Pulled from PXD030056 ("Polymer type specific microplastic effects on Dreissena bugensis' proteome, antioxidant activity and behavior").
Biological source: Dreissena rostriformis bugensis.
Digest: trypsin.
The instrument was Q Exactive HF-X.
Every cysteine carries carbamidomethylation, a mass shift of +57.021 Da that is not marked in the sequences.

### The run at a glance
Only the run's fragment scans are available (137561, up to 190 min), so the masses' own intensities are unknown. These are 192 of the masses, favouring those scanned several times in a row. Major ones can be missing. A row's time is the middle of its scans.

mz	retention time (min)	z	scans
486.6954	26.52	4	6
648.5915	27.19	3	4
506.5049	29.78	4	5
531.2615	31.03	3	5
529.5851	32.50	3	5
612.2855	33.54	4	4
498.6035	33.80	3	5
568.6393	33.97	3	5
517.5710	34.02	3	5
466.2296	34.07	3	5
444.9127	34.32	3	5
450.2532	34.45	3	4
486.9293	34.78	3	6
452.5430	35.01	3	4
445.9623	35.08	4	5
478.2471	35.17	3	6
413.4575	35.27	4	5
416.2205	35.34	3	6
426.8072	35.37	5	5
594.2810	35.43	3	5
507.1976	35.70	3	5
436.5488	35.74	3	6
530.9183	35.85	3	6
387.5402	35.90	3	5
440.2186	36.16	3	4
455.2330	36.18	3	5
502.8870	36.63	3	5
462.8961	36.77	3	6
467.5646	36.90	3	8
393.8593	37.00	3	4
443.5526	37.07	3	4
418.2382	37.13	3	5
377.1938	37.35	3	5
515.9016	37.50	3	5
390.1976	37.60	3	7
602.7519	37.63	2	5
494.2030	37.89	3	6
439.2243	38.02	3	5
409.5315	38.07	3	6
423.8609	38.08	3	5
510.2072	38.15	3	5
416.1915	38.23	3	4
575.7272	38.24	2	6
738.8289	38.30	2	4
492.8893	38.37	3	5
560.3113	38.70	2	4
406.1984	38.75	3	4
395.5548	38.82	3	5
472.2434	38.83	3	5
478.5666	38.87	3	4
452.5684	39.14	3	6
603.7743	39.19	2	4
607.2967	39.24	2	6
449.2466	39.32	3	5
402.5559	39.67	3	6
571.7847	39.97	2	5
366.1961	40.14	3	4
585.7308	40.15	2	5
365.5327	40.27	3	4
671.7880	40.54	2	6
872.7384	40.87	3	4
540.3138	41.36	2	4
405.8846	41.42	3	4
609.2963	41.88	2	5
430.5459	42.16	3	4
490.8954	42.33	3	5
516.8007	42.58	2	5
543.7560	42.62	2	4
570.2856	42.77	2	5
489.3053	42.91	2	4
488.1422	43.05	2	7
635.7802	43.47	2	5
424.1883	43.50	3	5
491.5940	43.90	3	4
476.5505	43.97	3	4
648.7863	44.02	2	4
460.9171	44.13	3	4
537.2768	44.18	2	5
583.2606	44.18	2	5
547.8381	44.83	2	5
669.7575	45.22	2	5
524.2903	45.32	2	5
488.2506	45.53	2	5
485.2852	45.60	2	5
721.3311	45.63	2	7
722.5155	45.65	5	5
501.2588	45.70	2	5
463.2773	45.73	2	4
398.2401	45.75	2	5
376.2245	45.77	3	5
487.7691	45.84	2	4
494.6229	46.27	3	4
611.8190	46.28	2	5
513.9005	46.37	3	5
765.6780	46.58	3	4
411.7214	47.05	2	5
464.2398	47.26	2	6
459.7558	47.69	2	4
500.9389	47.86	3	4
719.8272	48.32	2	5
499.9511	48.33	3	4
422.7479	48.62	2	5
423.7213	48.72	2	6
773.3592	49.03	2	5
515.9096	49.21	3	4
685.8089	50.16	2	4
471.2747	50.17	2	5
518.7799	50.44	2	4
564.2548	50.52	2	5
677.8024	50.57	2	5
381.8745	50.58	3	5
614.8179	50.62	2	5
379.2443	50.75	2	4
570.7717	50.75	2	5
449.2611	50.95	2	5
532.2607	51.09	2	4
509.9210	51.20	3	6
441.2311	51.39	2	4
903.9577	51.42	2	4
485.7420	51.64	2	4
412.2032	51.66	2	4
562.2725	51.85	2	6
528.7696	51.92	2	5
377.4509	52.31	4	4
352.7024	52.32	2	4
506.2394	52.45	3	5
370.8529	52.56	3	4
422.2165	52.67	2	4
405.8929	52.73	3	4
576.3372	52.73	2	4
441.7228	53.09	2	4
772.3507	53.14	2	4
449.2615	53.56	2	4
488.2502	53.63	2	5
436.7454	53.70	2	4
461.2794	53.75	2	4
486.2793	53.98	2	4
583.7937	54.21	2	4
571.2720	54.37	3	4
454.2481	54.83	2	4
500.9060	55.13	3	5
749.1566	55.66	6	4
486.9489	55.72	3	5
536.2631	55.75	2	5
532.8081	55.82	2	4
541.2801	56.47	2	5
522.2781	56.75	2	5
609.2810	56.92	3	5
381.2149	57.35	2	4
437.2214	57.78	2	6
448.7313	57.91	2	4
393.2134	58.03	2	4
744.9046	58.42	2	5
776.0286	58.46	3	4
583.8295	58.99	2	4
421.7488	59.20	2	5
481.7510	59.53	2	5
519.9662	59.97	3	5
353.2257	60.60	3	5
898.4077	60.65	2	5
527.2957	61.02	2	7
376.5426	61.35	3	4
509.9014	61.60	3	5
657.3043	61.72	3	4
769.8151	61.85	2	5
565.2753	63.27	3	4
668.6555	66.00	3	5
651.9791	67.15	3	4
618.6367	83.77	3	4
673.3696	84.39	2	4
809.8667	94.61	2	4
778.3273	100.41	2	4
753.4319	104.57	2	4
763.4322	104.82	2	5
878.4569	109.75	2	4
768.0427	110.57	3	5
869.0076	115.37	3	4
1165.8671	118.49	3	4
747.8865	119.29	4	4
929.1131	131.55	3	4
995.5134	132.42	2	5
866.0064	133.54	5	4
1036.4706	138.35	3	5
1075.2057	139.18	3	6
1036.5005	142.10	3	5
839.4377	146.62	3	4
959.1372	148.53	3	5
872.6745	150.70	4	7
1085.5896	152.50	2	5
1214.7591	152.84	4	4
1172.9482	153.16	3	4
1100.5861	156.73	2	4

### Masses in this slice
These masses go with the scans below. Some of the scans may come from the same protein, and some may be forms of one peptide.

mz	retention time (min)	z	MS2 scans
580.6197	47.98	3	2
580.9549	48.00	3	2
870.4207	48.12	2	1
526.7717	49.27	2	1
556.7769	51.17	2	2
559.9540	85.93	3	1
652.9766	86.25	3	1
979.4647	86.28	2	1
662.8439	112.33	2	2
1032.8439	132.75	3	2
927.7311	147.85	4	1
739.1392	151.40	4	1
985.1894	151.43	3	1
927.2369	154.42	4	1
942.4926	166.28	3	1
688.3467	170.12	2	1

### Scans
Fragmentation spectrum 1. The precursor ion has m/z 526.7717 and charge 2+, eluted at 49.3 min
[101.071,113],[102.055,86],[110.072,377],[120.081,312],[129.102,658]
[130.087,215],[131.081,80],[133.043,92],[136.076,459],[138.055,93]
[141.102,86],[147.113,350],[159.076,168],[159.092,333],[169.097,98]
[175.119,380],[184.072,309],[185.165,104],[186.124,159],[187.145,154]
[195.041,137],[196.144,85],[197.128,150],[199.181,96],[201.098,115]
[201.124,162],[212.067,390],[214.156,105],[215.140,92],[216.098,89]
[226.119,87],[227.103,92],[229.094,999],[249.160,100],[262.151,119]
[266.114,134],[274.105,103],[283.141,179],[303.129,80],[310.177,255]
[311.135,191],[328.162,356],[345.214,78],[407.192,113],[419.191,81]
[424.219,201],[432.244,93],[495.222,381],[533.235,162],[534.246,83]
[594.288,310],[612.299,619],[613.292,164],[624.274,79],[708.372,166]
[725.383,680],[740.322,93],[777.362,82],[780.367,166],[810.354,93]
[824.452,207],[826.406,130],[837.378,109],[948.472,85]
Peptide candidates: {"NNVLSTNYK": "confident, 99%"}
Protein: V-type proton ATPase subunit C (DPMN_015319, A0A9D4S624, Dreissena polymorpha)
Peak assignments:
147.113: y1
310.177: y2
424.219: y3
612.299: y5
725.383: y6
824.452: y7
229.094: b2
328.162: b3
129.102: y1-H2O
130.087: y1-NH3
407.192: y3-NH3
594.288: y5-H2O
212.067: b2-NH3
311.135: b3-NH3
201.098: a2
201.124: int LS
216.098: int TN
303.129: int STN
136.076: immonium Y

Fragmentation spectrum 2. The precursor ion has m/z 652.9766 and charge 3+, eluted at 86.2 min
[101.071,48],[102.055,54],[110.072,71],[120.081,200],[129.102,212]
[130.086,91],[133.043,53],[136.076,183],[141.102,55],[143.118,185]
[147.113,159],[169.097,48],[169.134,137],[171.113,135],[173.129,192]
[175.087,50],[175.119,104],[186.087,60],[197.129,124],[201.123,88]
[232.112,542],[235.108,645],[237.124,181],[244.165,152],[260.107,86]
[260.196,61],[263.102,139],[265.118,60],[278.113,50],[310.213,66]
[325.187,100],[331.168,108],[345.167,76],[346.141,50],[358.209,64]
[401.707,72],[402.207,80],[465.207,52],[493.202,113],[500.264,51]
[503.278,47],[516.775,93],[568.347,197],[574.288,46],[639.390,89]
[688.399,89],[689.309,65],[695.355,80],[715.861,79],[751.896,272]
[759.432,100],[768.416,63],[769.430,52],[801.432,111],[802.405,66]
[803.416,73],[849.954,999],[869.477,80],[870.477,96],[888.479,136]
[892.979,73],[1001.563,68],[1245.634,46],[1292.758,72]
Peptide candidates: {"DFTYNADELEAGKNEIK": "confident, 99%"}
Protein: V-type proton ATPase subunit C (DPMN_015319, A0A9D4S624, Dreissena polymorpha)
Peak assignments:
147.113: y1
260.196: y2
503.278: y4
688.399: y6
759.432: y7
888.479: y8
1001.563: y9
1245.634: y11
715.861: y13++
263.102: b2
129.102: y1-H2O
130.086: y1-NH3
346.141: b3-H2O
235.108: a2
102.055: immonium E
120.081: immonium F
136.076: immonium Y

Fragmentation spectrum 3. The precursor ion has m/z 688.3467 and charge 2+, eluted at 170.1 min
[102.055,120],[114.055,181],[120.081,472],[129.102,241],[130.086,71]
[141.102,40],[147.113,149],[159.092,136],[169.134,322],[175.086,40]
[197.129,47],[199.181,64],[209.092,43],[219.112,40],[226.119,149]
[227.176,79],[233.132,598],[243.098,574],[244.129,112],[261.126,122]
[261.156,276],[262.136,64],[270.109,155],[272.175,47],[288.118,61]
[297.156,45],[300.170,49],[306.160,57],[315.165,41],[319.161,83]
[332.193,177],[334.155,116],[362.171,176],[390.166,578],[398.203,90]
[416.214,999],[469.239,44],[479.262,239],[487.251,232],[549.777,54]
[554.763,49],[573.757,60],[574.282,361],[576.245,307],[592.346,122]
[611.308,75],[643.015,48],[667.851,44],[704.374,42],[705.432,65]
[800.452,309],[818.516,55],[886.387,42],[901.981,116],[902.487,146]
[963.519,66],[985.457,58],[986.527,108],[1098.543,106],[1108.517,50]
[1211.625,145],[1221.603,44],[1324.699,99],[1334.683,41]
Peptide candidates: {"[+42.0106]-AEFWLISAPGDK": "confident, 99%"}
Protein: V-type proton ATPase subunit C (DPMN_015319, A0A9D4S624, Dreissena polymorpha)
Peak assignments:
147.113: y1
262.136: y2
319.161: y3
416.214: y4
487.251: y5
574.282: y6
800.452: y8
986.527: y9
114.055: b1
243.098: b2
390.166: b3
576.245: b4
129.102: y1-H2O
130.086: y1-NH3
244.129: y2-H2O
398.203: y4-H2O
469.239: y5-H2O
362.171: a3
199.181: int LI-CO
226.119: int APG
227.176: int LI
270.109: int PGD
272.175: int WL-CO
300.170: int WL
306.160: int FW-CO
334.155: int FW
102.055: immonium E
120.081: immonium F
159.092: immonium W
Probably co-isolated: M[+15.9949]LGEDELRDAVLLIFANK, charge 3, m/z 688.37; its peaks: b2 261.126, y2 261.156, y3 332.193, y4 479.262, y5 592.346, y6 705.432, y7 818.516

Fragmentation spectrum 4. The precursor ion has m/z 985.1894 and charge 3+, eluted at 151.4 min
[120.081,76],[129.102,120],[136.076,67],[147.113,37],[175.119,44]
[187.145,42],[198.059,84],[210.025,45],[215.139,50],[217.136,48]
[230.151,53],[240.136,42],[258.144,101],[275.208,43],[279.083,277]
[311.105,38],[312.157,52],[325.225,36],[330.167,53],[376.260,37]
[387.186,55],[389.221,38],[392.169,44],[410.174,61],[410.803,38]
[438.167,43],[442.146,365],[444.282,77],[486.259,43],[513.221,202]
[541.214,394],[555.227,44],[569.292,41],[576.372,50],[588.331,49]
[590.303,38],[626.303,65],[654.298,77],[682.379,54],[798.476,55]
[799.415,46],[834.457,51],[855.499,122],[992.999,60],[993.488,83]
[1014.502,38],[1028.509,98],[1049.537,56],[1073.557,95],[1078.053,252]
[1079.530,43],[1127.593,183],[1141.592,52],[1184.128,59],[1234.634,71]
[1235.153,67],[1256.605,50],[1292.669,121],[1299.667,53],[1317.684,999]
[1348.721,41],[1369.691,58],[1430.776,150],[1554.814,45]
Peptide candidates: {"VGTLDTLVGLSDDLGKLDIYCESITKK": "confident, 99%"}
Protein: V-type proton ATPase subunit C (DPMN_015319, A0A9D4S624, Dreissena polymorpha)
Peak assignments:
147.113: y1
275.208: y2
376.260: y3
576.372: y5
1028.509: y8
1141.592: y9
1256.605: y10
1369.691: y11
1554.814: y13
834.457: y14++
992.999: y17++
1049.537: y18++
1078.053: y19++
1127.593: y20++
1184.128: y21++
1234.634: y22++
1348.721: y24++
258.144: b3
486.259: b5
240.136: b3-H2O
569.292: b6-H2O
682.379: b7-H2O
129.102: a2
230.151: a3
312.157: int TLD-H2O
330.167: int TLD
387.186: int GTLD
136.076: immonium Y

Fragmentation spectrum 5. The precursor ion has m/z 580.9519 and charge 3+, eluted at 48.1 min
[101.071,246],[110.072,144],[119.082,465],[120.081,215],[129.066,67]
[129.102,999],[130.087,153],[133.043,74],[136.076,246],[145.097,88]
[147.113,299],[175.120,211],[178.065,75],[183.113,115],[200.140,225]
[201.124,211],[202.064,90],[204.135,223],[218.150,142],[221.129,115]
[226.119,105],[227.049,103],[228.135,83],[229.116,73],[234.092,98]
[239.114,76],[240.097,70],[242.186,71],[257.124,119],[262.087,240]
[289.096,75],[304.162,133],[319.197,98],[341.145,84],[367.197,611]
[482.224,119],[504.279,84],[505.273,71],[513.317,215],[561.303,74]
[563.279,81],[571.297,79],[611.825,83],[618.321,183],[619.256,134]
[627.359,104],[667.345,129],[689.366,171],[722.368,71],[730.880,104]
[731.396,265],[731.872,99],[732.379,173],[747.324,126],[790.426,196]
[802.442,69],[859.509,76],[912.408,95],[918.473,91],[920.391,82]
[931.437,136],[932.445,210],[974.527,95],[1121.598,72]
Peptide candidates: {"TCQQTFDKLNNATAK picked at isotope +1": "confident, 99%"}
Protein: V-type proton ATPase subunit C (DPMN_015319, A0A9D4S624, Dreissena polymorpha)
Peak assignments:
147.113: y1
218.150: y2
319.197: y3
504.279: y5
618.321: y6
731.396: y7
859.509: y8
974.527: y9
1121.598: y10
561.303: y10++
611.825: y11++
262.087: b2
619.256: b5
129.102: y1-H2O
130.087: y1-NH3
200.140: y2-H2O
201.124: y2-NH3
667.345: y12-NH3++
730.880: y13-H2O++
234.092: a2
101.071: immonium Q
120.081: immonium F
133.043: immonium C(cam)

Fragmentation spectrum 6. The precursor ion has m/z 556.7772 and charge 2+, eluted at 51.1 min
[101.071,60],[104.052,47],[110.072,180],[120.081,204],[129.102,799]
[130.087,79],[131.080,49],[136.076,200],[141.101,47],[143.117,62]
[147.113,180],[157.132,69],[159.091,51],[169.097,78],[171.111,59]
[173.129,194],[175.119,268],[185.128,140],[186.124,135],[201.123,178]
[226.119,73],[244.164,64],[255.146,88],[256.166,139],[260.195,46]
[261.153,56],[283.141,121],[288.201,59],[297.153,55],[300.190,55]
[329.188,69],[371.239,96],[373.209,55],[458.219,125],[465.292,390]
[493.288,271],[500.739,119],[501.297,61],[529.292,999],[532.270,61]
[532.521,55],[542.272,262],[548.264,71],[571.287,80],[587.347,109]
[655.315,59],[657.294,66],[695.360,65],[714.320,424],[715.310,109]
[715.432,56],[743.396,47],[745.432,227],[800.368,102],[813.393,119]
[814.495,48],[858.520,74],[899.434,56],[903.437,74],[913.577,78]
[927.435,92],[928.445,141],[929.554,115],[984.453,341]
Peptide candidates: {"KEHFFNYK": "doubtful, 35%"}
Protein: Ubiquitin-like protease family profile domain-containing protein (DPMN_118552, A0A9D4JLU0, Dreissena polymorpha), if the peptide is right
Peak assignments:
147.113: y1
571.287: y4
984.453: y7
542.272: b4
129.102: y1-H2O
130.087: y1-NH3
548.264: p-NH3++
110.072: immonium H
120.081: immonium F
136.076: immonium Y

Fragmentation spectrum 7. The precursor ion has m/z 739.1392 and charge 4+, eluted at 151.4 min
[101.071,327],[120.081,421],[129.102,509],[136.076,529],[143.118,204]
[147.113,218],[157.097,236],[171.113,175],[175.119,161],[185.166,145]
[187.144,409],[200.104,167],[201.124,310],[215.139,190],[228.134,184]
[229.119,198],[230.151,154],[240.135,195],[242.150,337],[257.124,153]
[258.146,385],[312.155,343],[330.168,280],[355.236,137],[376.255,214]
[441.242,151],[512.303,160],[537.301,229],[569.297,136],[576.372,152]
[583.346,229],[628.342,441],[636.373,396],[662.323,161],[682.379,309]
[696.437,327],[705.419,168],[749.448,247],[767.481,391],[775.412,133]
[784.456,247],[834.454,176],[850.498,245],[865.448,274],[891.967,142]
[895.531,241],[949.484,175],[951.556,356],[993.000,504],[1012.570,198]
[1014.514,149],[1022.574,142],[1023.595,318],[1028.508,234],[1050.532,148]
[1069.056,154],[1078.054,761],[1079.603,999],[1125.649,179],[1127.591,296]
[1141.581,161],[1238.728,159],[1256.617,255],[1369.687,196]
Same neutral mass as scan 4, at another charge and at about the same time. The peaks in common include scan 4's y8, y9, y10, y11, y14++, y17++, y19++ and y20++.
Peptide candidates: {"VGTLDTLVGLSDDLGKLDIYCESITKK": "confident, 99%"}
Protein: V-type proton ATPase subunit C (DPMN_015319, A0A9D4S624, Dreissena polymorpha)
Peak assignments:
147.113: y1
376.255: y3
576.372: y5
705.419: y6
865.448: y7
1028.508: y8
1141.581: y9
1256.617: y10
1369.687: y11
834.454: y14++
891.967: y15++
949.484: y16++
993.000: y17++
1078.054: y19++
1127.591: y20++
157.097: b2
258.146: b3
1069.056: y19-H2O++
240.135: b3-H2O
569.297: b6-H2O
682.379: b7-H2O
951.556: b10-H2O
129.102: a2
230.151: a3
143.118: int GL-CO
171.113: int GL
187.144: int TL-CO
201.124: int LS
215.139: int TL
229.119: int LD
312.155: int TLD-H2O
330.168: int TLD
136.076: immonium Y

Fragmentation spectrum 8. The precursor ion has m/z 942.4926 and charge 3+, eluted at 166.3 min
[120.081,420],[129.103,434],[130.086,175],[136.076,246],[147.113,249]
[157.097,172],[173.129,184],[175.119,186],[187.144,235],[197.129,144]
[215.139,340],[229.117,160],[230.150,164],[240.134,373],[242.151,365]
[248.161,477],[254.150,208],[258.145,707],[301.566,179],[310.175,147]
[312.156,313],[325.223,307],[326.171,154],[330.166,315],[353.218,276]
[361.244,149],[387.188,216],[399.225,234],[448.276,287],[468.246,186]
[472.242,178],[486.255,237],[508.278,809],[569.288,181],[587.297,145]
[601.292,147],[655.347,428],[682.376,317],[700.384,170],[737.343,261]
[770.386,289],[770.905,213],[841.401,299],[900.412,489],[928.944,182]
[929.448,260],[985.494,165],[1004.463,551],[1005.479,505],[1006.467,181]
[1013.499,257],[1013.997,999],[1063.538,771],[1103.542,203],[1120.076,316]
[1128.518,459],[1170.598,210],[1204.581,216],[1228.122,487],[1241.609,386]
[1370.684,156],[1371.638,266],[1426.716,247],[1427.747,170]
Relative to scan 7, this peptide measures about 128.07 Da lighter. Shared peaks include scan 7's b2, b3 and y1. Moved by the same mass, divided by the ion's charge: scan 7's y9 to 1013.499 (y8 here), y11 to 1241.609 (y10 here), y17++ to 928.944 (y16++ here), y19++ to 1013.997 (y18++ here), y20++ to 1063.538 (y19++ here).
Peptide candidates: {"VGTLDTLVGLSDDLGKLDIYCESITK": "fairly confident, 90%"}
Protein: V-type proton ATPase subunit C (DPMN_015319, A0A9D4S624, Dreissena polymorpha)
Peak assignments:
147.113: y1
248.161: y2
361.244: y3
448.276: y4
737.343: y6
900.412: y7
1013.499: y8
1128.518: y9
1241.609: y10
1426.716: y12
928.944: y16++
985.494: y17++
1013.997: y18++
1063.538: y19++
1120.076: y20++
1170.598: y21++
1228.122: y22++
157.097: b2
258.145: b3
486.255: b5
587.297: b6
700.384: b7
130.086: y1-NH3
1005.479: y18-NH3++
240.134: b3-H2O
353.218: b4-H2O
468.246: b5-H2O
569.288: b6-H2O
682.376: b7-H2O
129.103: a2
230.150: a3
187.144: int TL-CO
197.129: int TL-H2O
215.139: int TL
229.117: int LD
312.156: int TLD-H2O
330.166: int TLD
387.188: int GTLD
136.076: immonium Y
929.448: y16++ isotope

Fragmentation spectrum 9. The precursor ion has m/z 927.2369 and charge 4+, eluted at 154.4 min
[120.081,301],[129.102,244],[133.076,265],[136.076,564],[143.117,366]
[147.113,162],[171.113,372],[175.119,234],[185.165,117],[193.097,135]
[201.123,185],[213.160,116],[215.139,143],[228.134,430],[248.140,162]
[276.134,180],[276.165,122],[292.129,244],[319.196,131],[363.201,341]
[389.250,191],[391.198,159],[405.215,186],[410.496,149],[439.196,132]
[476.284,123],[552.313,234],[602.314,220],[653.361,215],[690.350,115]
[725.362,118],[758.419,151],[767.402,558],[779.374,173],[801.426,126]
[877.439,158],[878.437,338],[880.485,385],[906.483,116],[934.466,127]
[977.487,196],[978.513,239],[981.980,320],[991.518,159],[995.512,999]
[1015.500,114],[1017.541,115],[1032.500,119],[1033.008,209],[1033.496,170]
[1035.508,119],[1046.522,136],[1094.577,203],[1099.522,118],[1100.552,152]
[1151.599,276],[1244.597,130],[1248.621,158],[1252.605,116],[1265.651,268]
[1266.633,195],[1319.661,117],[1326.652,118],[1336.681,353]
Peptide candidates: {"VAGYLGEVLDDQRDKLQENLIANGVDLNTYLTR": "confident, 99%"}
Protein: V-type proton ATPase subunit C (DPMN_015319, A0A9D4S624, Dreissena polymorpha)
Peak assignments:
175.119: y1
276.165: y2
389.250: y3
552.313: y4
653.361: y5
767.402: y6
880.485: y7
995.512: y8
1094.577: y9
1151.599: y10
1265.651: y11
1336.681: y12
171.113: b2
228.134: b3
391.198: b4
690.350: b7
1015.500: b18++
1248.621: y11-NH3
1319.661: y12-NH3
878.437: b16-NH3++
143.117: a2
363.201: a4
185.165: int VL-CO
213.160: int VL
215.139: int LT
292.129: int AGY
405.215: int AGYL
136.076: immonium Y

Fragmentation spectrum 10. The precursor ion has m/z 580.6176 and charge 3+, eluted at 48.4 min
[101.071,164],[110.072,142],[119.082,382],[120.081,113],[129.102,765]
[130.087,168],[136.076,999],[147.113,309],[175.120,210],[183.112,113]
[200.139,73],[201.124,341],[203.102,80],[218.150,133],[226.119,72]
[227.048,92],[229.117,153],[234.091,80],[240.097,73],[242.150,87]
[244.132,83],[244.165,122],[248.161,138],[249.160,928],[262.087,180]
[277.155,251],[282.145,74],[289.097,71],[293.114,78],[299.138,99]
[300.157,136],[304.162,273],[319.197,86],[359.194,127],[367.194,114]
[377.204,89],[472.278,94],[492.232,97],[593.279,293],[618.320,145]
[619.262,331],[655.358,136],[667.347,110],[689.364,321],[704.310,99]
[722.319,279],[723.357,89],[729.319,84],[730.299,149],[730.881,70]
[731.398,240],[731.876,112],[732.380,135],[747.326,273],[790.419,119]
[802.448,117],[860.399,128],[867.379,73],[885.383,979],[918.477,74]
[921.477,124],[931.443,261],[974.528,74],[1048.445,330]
Peptide candidates: {"TCQQTFDKLNNATAK": "confident, 99%"}
Protein: V-type proton ATPase subunit C (DPMN_015319, A0A9D4S624, Dreissena polymorpha)
Peak assignments:
147.113: y1
218.150: y2
319.197: y3
618.320: y6
731.398: y7
974.528: y9
262.087: b2
129.102: y1-H2O
130.087: y1-NH3
200.139: y2-H2O
201.124: y2-NH3
244.132: y5-NH3++
667.347: y12-NH3++
730.881: y13-H2O++
234.091: a2
101.071: immonium Q
120.081: immonium F

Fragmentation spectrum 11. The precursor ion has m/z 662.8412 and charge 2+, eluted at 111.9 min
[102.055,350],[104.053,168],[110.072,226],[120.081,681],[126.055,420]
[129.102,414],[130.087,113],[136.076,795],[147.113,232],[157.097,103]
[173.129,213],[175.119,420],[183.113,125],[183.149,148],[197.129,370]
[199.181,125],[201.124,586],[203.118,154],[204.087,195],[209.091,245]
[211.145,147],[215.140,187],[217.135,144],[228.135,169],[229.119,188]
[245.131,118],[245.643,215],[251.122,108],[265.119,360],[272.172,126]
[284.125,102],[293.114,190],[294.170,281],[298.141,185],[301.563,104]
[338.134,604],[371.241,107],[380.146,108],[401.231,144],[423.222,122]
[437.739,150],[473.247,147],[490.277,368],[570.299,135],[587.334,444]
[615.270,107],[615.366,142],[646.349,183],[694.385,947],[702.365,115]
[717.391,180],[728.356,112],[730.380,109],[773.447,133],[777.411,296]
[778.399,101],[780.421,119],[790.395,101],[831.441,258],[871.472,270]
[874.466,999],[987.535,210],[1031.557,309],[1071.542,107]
Peptide candidates: {"YESLTDMIVPR picked at isotope +1": "fairly confident, 90%"}
Protein: V-type proton ATPase subunit C (DPMN_015319, A0A9D4S624, Dreissena polymorpha)
Peak assignments:
175.119: y1
272.172: y2
371.241: y3
615.366: y5
831.441: y7
1031.557: y9
293.114: b2
380.146: b3
265.119: a2
102.055: immonium E
104.053: immonium M
136.076: immonium Y

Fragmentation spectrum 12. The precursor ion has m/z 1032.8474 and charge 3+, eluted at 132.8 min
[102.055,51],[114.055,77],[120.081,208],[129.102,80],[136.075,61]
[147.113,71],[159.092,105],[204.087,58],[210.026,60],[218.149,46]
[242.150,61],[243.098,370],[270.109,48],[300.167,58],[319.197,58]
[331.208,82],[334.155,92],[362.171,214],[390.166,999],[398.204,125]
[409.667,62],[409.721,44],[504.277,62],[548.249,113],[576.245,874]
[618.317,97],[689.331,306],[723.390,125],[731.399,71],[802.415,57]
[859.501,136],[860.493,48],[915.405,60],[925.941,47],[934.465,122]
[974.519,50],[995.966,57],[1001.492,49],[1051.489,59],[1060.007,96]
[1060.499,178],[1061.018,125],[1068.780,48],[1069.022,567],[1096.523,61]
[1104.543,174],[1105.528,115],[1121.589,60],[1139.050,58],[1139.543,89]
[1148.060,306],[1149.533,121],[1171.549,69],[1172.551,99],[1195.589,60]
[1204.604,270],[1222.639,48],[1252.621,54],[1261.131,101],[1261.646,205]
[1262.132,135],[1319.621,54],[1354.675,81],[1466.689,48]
Compared with scan 3, this peptide measures about 1720.84 Da heavier. Shared peaks include scan 3's b1, b2, b3, b4 and y1.
Peptide candidates: {"[+42.0106]-AEFWLISAPGDKTCQQTFDKLNNATAK": "fairly confident, 90%"}
Protein: V-type proton ATPase subunit C (DPMN_015319, A0A9D4S624, Dreissena polymorpha)
Peak assignments:
147.113: y1
218.149: y2
319.197: y3
504.277: y5
618.317: y6
731.399: y7
859.501: y8
974.519: y9
1121.589: y10
1222.639: y11
934.465: y16++
1069.022: y19++
1104.543: y20++
1148.060: y21++
1204.604: y22++
1261.131: y23++
114.055: b1
243.098: b2
390.166: b3
576.245: b4
689.331: b5
802.415: b6
129.102: y1-H2O
925.941: y16-NH3++
1060.007: y19-H2O++
1060.499: y19-NH3++
1139.050: y21-H2O++
1139.543: y21-NH3++
1195.589: y22-H2O++
1252.621: y23-NH3++
1466.689: b26-H2O++
362.171: a3
548.249: a4
270.109: int PGD
334.155: int FW
398.204: int PGDK
102.055: immonium E
120.081: immonium F
159.092: immonium W

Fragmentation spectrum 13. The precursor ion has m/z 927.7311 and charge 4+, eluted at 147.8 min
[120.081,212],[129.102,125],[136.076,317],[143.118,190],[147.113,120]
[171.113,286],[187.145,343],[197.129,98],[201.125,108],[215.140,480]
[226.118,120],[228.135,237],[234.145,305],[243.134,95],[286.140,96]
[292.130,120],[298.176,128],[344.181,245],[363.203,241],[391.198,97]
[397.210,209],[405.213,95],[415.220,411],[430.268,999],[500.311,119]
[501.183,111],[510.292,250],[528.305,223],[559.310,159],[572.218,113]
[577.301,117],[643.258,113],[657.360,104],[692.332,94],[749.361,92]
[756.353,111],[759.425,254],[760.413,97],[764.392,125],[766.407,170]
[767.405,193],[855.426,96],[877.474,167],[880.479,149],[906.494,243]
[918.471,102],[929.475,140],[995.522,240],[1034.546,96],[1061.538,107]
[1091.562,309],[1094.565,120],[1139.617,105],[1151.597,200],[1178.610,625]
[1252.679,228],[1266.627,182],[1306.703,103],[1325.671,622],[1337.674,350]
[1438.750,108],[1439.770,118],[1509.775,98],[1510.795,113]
Peptide candidates: {"VAGYLGEVLDDQRDKLQENLIAN[+0.9840]GVDLNTYLTR picked at isotope +1": "fairly confident, 90%"}
Protein: V-type proton ATPase subunit C (DPMN_015319, A0A9D4S624, Dreissena polymorpha)
Peak assignments:
767.405: y6
880.479: y7
995.522: y8
1094.565: y9
1151.597: y10
1266.627: y11
1337.674: y12
764.392: y20+++
171.113: b2
228.135: b3
391.198: b4
143.118: a2
363.203: a4
286.140: int GEV
292.130: int AGY
405.213: int AGYL
136.076: immonium Y

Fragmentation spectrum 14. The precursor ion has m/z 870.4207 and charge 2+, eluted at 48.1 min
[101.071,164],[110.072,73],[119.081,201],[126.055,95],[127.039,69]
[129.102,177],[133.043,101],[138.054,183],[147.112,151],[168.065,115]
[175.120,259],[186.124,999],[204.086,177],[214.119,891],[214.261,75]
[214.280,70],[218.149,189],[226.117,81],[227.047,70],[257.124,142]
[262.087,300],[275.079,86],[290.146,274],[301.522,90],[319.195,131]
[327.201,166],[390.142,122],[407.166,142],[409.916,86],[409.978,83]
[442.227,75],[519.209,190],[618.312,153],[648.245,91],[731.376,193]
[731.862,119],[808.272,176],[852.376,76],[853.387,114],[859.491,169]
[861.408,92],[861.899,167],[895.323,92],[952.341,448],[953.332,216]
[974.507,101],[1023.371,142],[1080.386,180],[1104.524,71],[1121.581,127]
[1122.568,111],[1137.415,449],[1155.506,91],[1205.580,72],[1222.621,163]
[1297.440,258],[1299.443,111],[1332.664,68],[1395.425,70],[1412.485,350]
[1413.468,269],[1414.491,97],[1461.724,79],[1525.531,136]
The same neutral mass as scan 10, in a different charge state and at about the same time. Shared peaks include that scan's b2, y1, y2, y3, y6 and y9.
Peptide candidates: {"TCQQTFDKLNNATAK": "confident, 99%"}
Protein: V-type proton ATPase subunit C (DPMN_015319, A0A9D4S624, Dreissena polymorpha)
Peak assignments:
147.112: y1
218.149: y2
319.195: y3
618.312: y6
859.491: y8
974.507: y9
1121.581: y10
1222.621: y11
262.087: b2
390.142: b3
129.102: y1-H2O
1332.664: y12-H2O
1461.724: y13-NH3
731.376: y13-NH3++
1104.524: b9-H2O
861.408: p-H2O++
861.899: p-NH3++
101.071: immonium Q
133.043: immonium C(cam)

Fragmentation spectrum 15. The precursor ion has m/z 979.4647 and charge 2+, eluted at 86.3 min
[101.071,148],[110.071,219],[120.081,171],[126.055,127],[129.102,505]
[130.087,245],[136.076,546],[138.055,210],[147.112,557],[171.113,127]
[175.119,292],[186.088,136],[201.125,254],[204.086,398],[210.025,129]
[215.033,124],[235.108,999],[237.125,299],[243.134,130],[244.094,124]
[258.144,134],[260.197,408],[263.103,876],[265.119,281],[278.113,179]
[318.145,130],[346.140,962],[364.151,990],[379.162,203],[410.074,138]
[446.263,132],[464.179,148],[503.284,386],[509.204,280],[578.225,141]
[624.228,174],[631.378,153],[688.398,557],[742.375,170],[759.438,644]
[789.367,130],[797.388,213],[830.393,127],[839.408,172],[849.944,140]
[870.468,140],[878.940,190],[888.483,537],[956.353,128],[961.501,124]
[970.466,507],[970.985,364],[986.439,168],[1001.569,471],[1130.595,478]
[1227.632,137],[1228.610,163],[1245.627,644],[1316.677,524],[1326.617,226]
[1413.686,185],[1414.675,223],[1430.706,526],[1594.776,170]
Peptide candidates: {"DFTYNADELEAGKNEIK picked at isotope +1": "confident, 99%"}
Protein: V-type proton ATPase subunit C (DPMN_015319, A0A9D4S624, Dreissena polymorpha)
Peak assignments:
147.112: y1
260.197: y2
503.284: y4
631.378: y5
688.398: y6
759.438: y7
888.483: y8
1001.569: y9
1130.595: y10
1245.627: y11
1316.677: y12
1430.706: y13
797.388: y14++
263.103: b2
364.151: b3
956.353: b8
129.102: y1-H2O
130.087: y1-NH3
870.468: y8-H2O
1227.632: y11-H2O
1228.610: y11-NH3
1413.686: y13-NH3
839.408: y15-NH3++
346.140: b3-H2O
509.204: b4-H2O
624.228: b5-NH3
235.108: a2
970.466: p-NH3++
186.088: int NA
237.125: int TY-CO
243.134: int EL
244.094: int NE
265.119: int TY
278.113: int YN
379.162: int TYN
464.179: int YNAD
120.081: immonium F
136.076: immonium Y

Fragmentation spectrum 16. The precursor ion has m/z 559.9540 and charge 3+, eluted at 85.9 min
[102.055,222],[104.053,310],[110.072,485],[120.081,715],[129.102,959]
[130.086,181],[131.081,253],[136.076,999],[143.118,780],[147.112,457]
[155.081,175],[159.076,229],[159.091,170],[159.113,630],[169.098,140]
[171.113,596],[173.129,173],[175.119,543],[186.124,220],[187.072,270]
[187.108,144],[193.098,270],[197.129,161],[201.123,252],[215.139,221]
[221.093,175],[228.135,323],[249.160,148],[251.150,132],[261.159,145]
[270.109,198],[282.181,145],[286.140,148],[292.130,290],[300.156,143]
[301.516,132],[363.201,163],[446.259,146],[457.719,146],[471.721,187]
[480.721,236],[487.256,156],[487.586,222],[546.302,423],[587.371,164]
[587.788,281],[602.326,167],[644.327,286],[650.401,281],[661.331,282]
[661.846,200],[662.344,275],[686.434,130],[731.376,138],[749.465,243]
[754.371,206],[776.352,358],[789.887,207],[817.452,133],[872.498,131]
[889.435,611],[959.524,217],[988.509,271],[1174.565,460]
Peptide candidates: {"VAGYLGEVLDDQRDK": "confident, 99%"}
Protein: V-type proton ATPase subunit C (DPMN_015319, A0A9D4S624, Dreissena polymorpha)
Peak assignments:
147.112: y1
546.302: y4
661.331: y5
776.352: y6
889.435: y7
988.509: y8
1174.565: y10
587.788: y10++
644.327: y11++
754.371: y13++
789.887: y14++
171.113: b2
228.135: b3
129.102: y1-H2O
130.086: y1-NH3
143.118: a2
286.140: int GEV
292.130: int AGY
300.156: int LGE
102.055: immonium E
136.076: immonium Y

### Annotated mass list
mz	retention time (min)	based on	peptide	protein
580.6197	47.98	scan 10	TCQQTFDKLNNATAK	V-type proton ATPase subunit C (A0A9D4S624)
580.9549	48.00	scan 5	TCQQTFDKLNNATAK picked at isotope +1	V-type proton ATPase subunit C (A0A9D4S624)
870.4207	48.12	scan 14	TCQQTFDKLNNATAK	V-type proton ATPase subunit C (A0A9D4S624)
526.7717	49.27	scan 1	NNVLSTNYK	V-type proton ATPase subunit C (A0A9D4S624)
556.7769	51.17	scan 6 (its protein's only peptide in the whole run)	KEHFFNYK (only a guess)	Ubiquitin-like protease family profile domain-containing protein (A0A9D4JLU0), if the peptide is right (rests on one peptide)
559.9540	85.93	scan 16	VAGYLGEVLDDQRDK	V-type proton ATPase subunit C (A0A9D4S624)
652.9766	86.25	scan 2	DFTYNADELEAGKNEIK	V-type proton ATPase subunit C (A0A9D4S624)
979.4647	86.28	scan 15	DFTYNADELEAGKNEIK picked at isotope +1	V-type proton ATPase subunit C (A0A9D4S624)
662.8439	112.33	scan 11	YESLTDMIVPR picked at isotope +1	V-type proton ATPase subunit C (A0A9D4S624)
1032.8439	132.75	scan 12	[+42.0106]-AEFWLISAPGDKTCQQTFDKLNNATAK	V-type proton ATPase subunit C (A0A9D4S624)
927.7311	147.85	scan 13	VAGYLGEVLDDQRDKLQENLIAN[+0.9840]GVDLNTYLTR picked at isotope +1	V-type proton ATPase subunit C (A0A9D4S624)
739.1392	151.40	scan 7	VGTLDTLVGLSDDLGKLDIYCESITKK	V-type proton ATPase subunit C (A0A9D4S624)
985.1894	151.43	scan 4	VGTLDTLVGLSDDLGKLDIYCESITKK	V-type proton ATPase subunit C (A0A9D4S624)
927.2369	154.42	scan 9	VAGYLGEVLDDQRDKLQENLIANGVDLNTYLTR	V-type proton ATPase subunit C (A0A9D4S624)
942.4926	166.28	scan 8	VGTLDTLVGLSDDLGKLDIYCESITK	V-type proton ATPase subunit C (A0A9D4S624)
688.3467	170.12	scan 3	[+42.0106]-AEFWLISAPGDK	V-type proton ATPase subunit C (A0A9D4S624)

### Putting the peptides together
- Scans 1, 2, 3, 4, 5, 7, 8, 9, 10, 11, 12, 13, 14, 15 and 16: 10 peptides of V-type proton ATPase subunit C (DPMN_015319, A0A9D4S624, Dreissena polymorpha). These scans cover residues 2-37, 45-104, 201-211 and 250-266 of its 387 residues.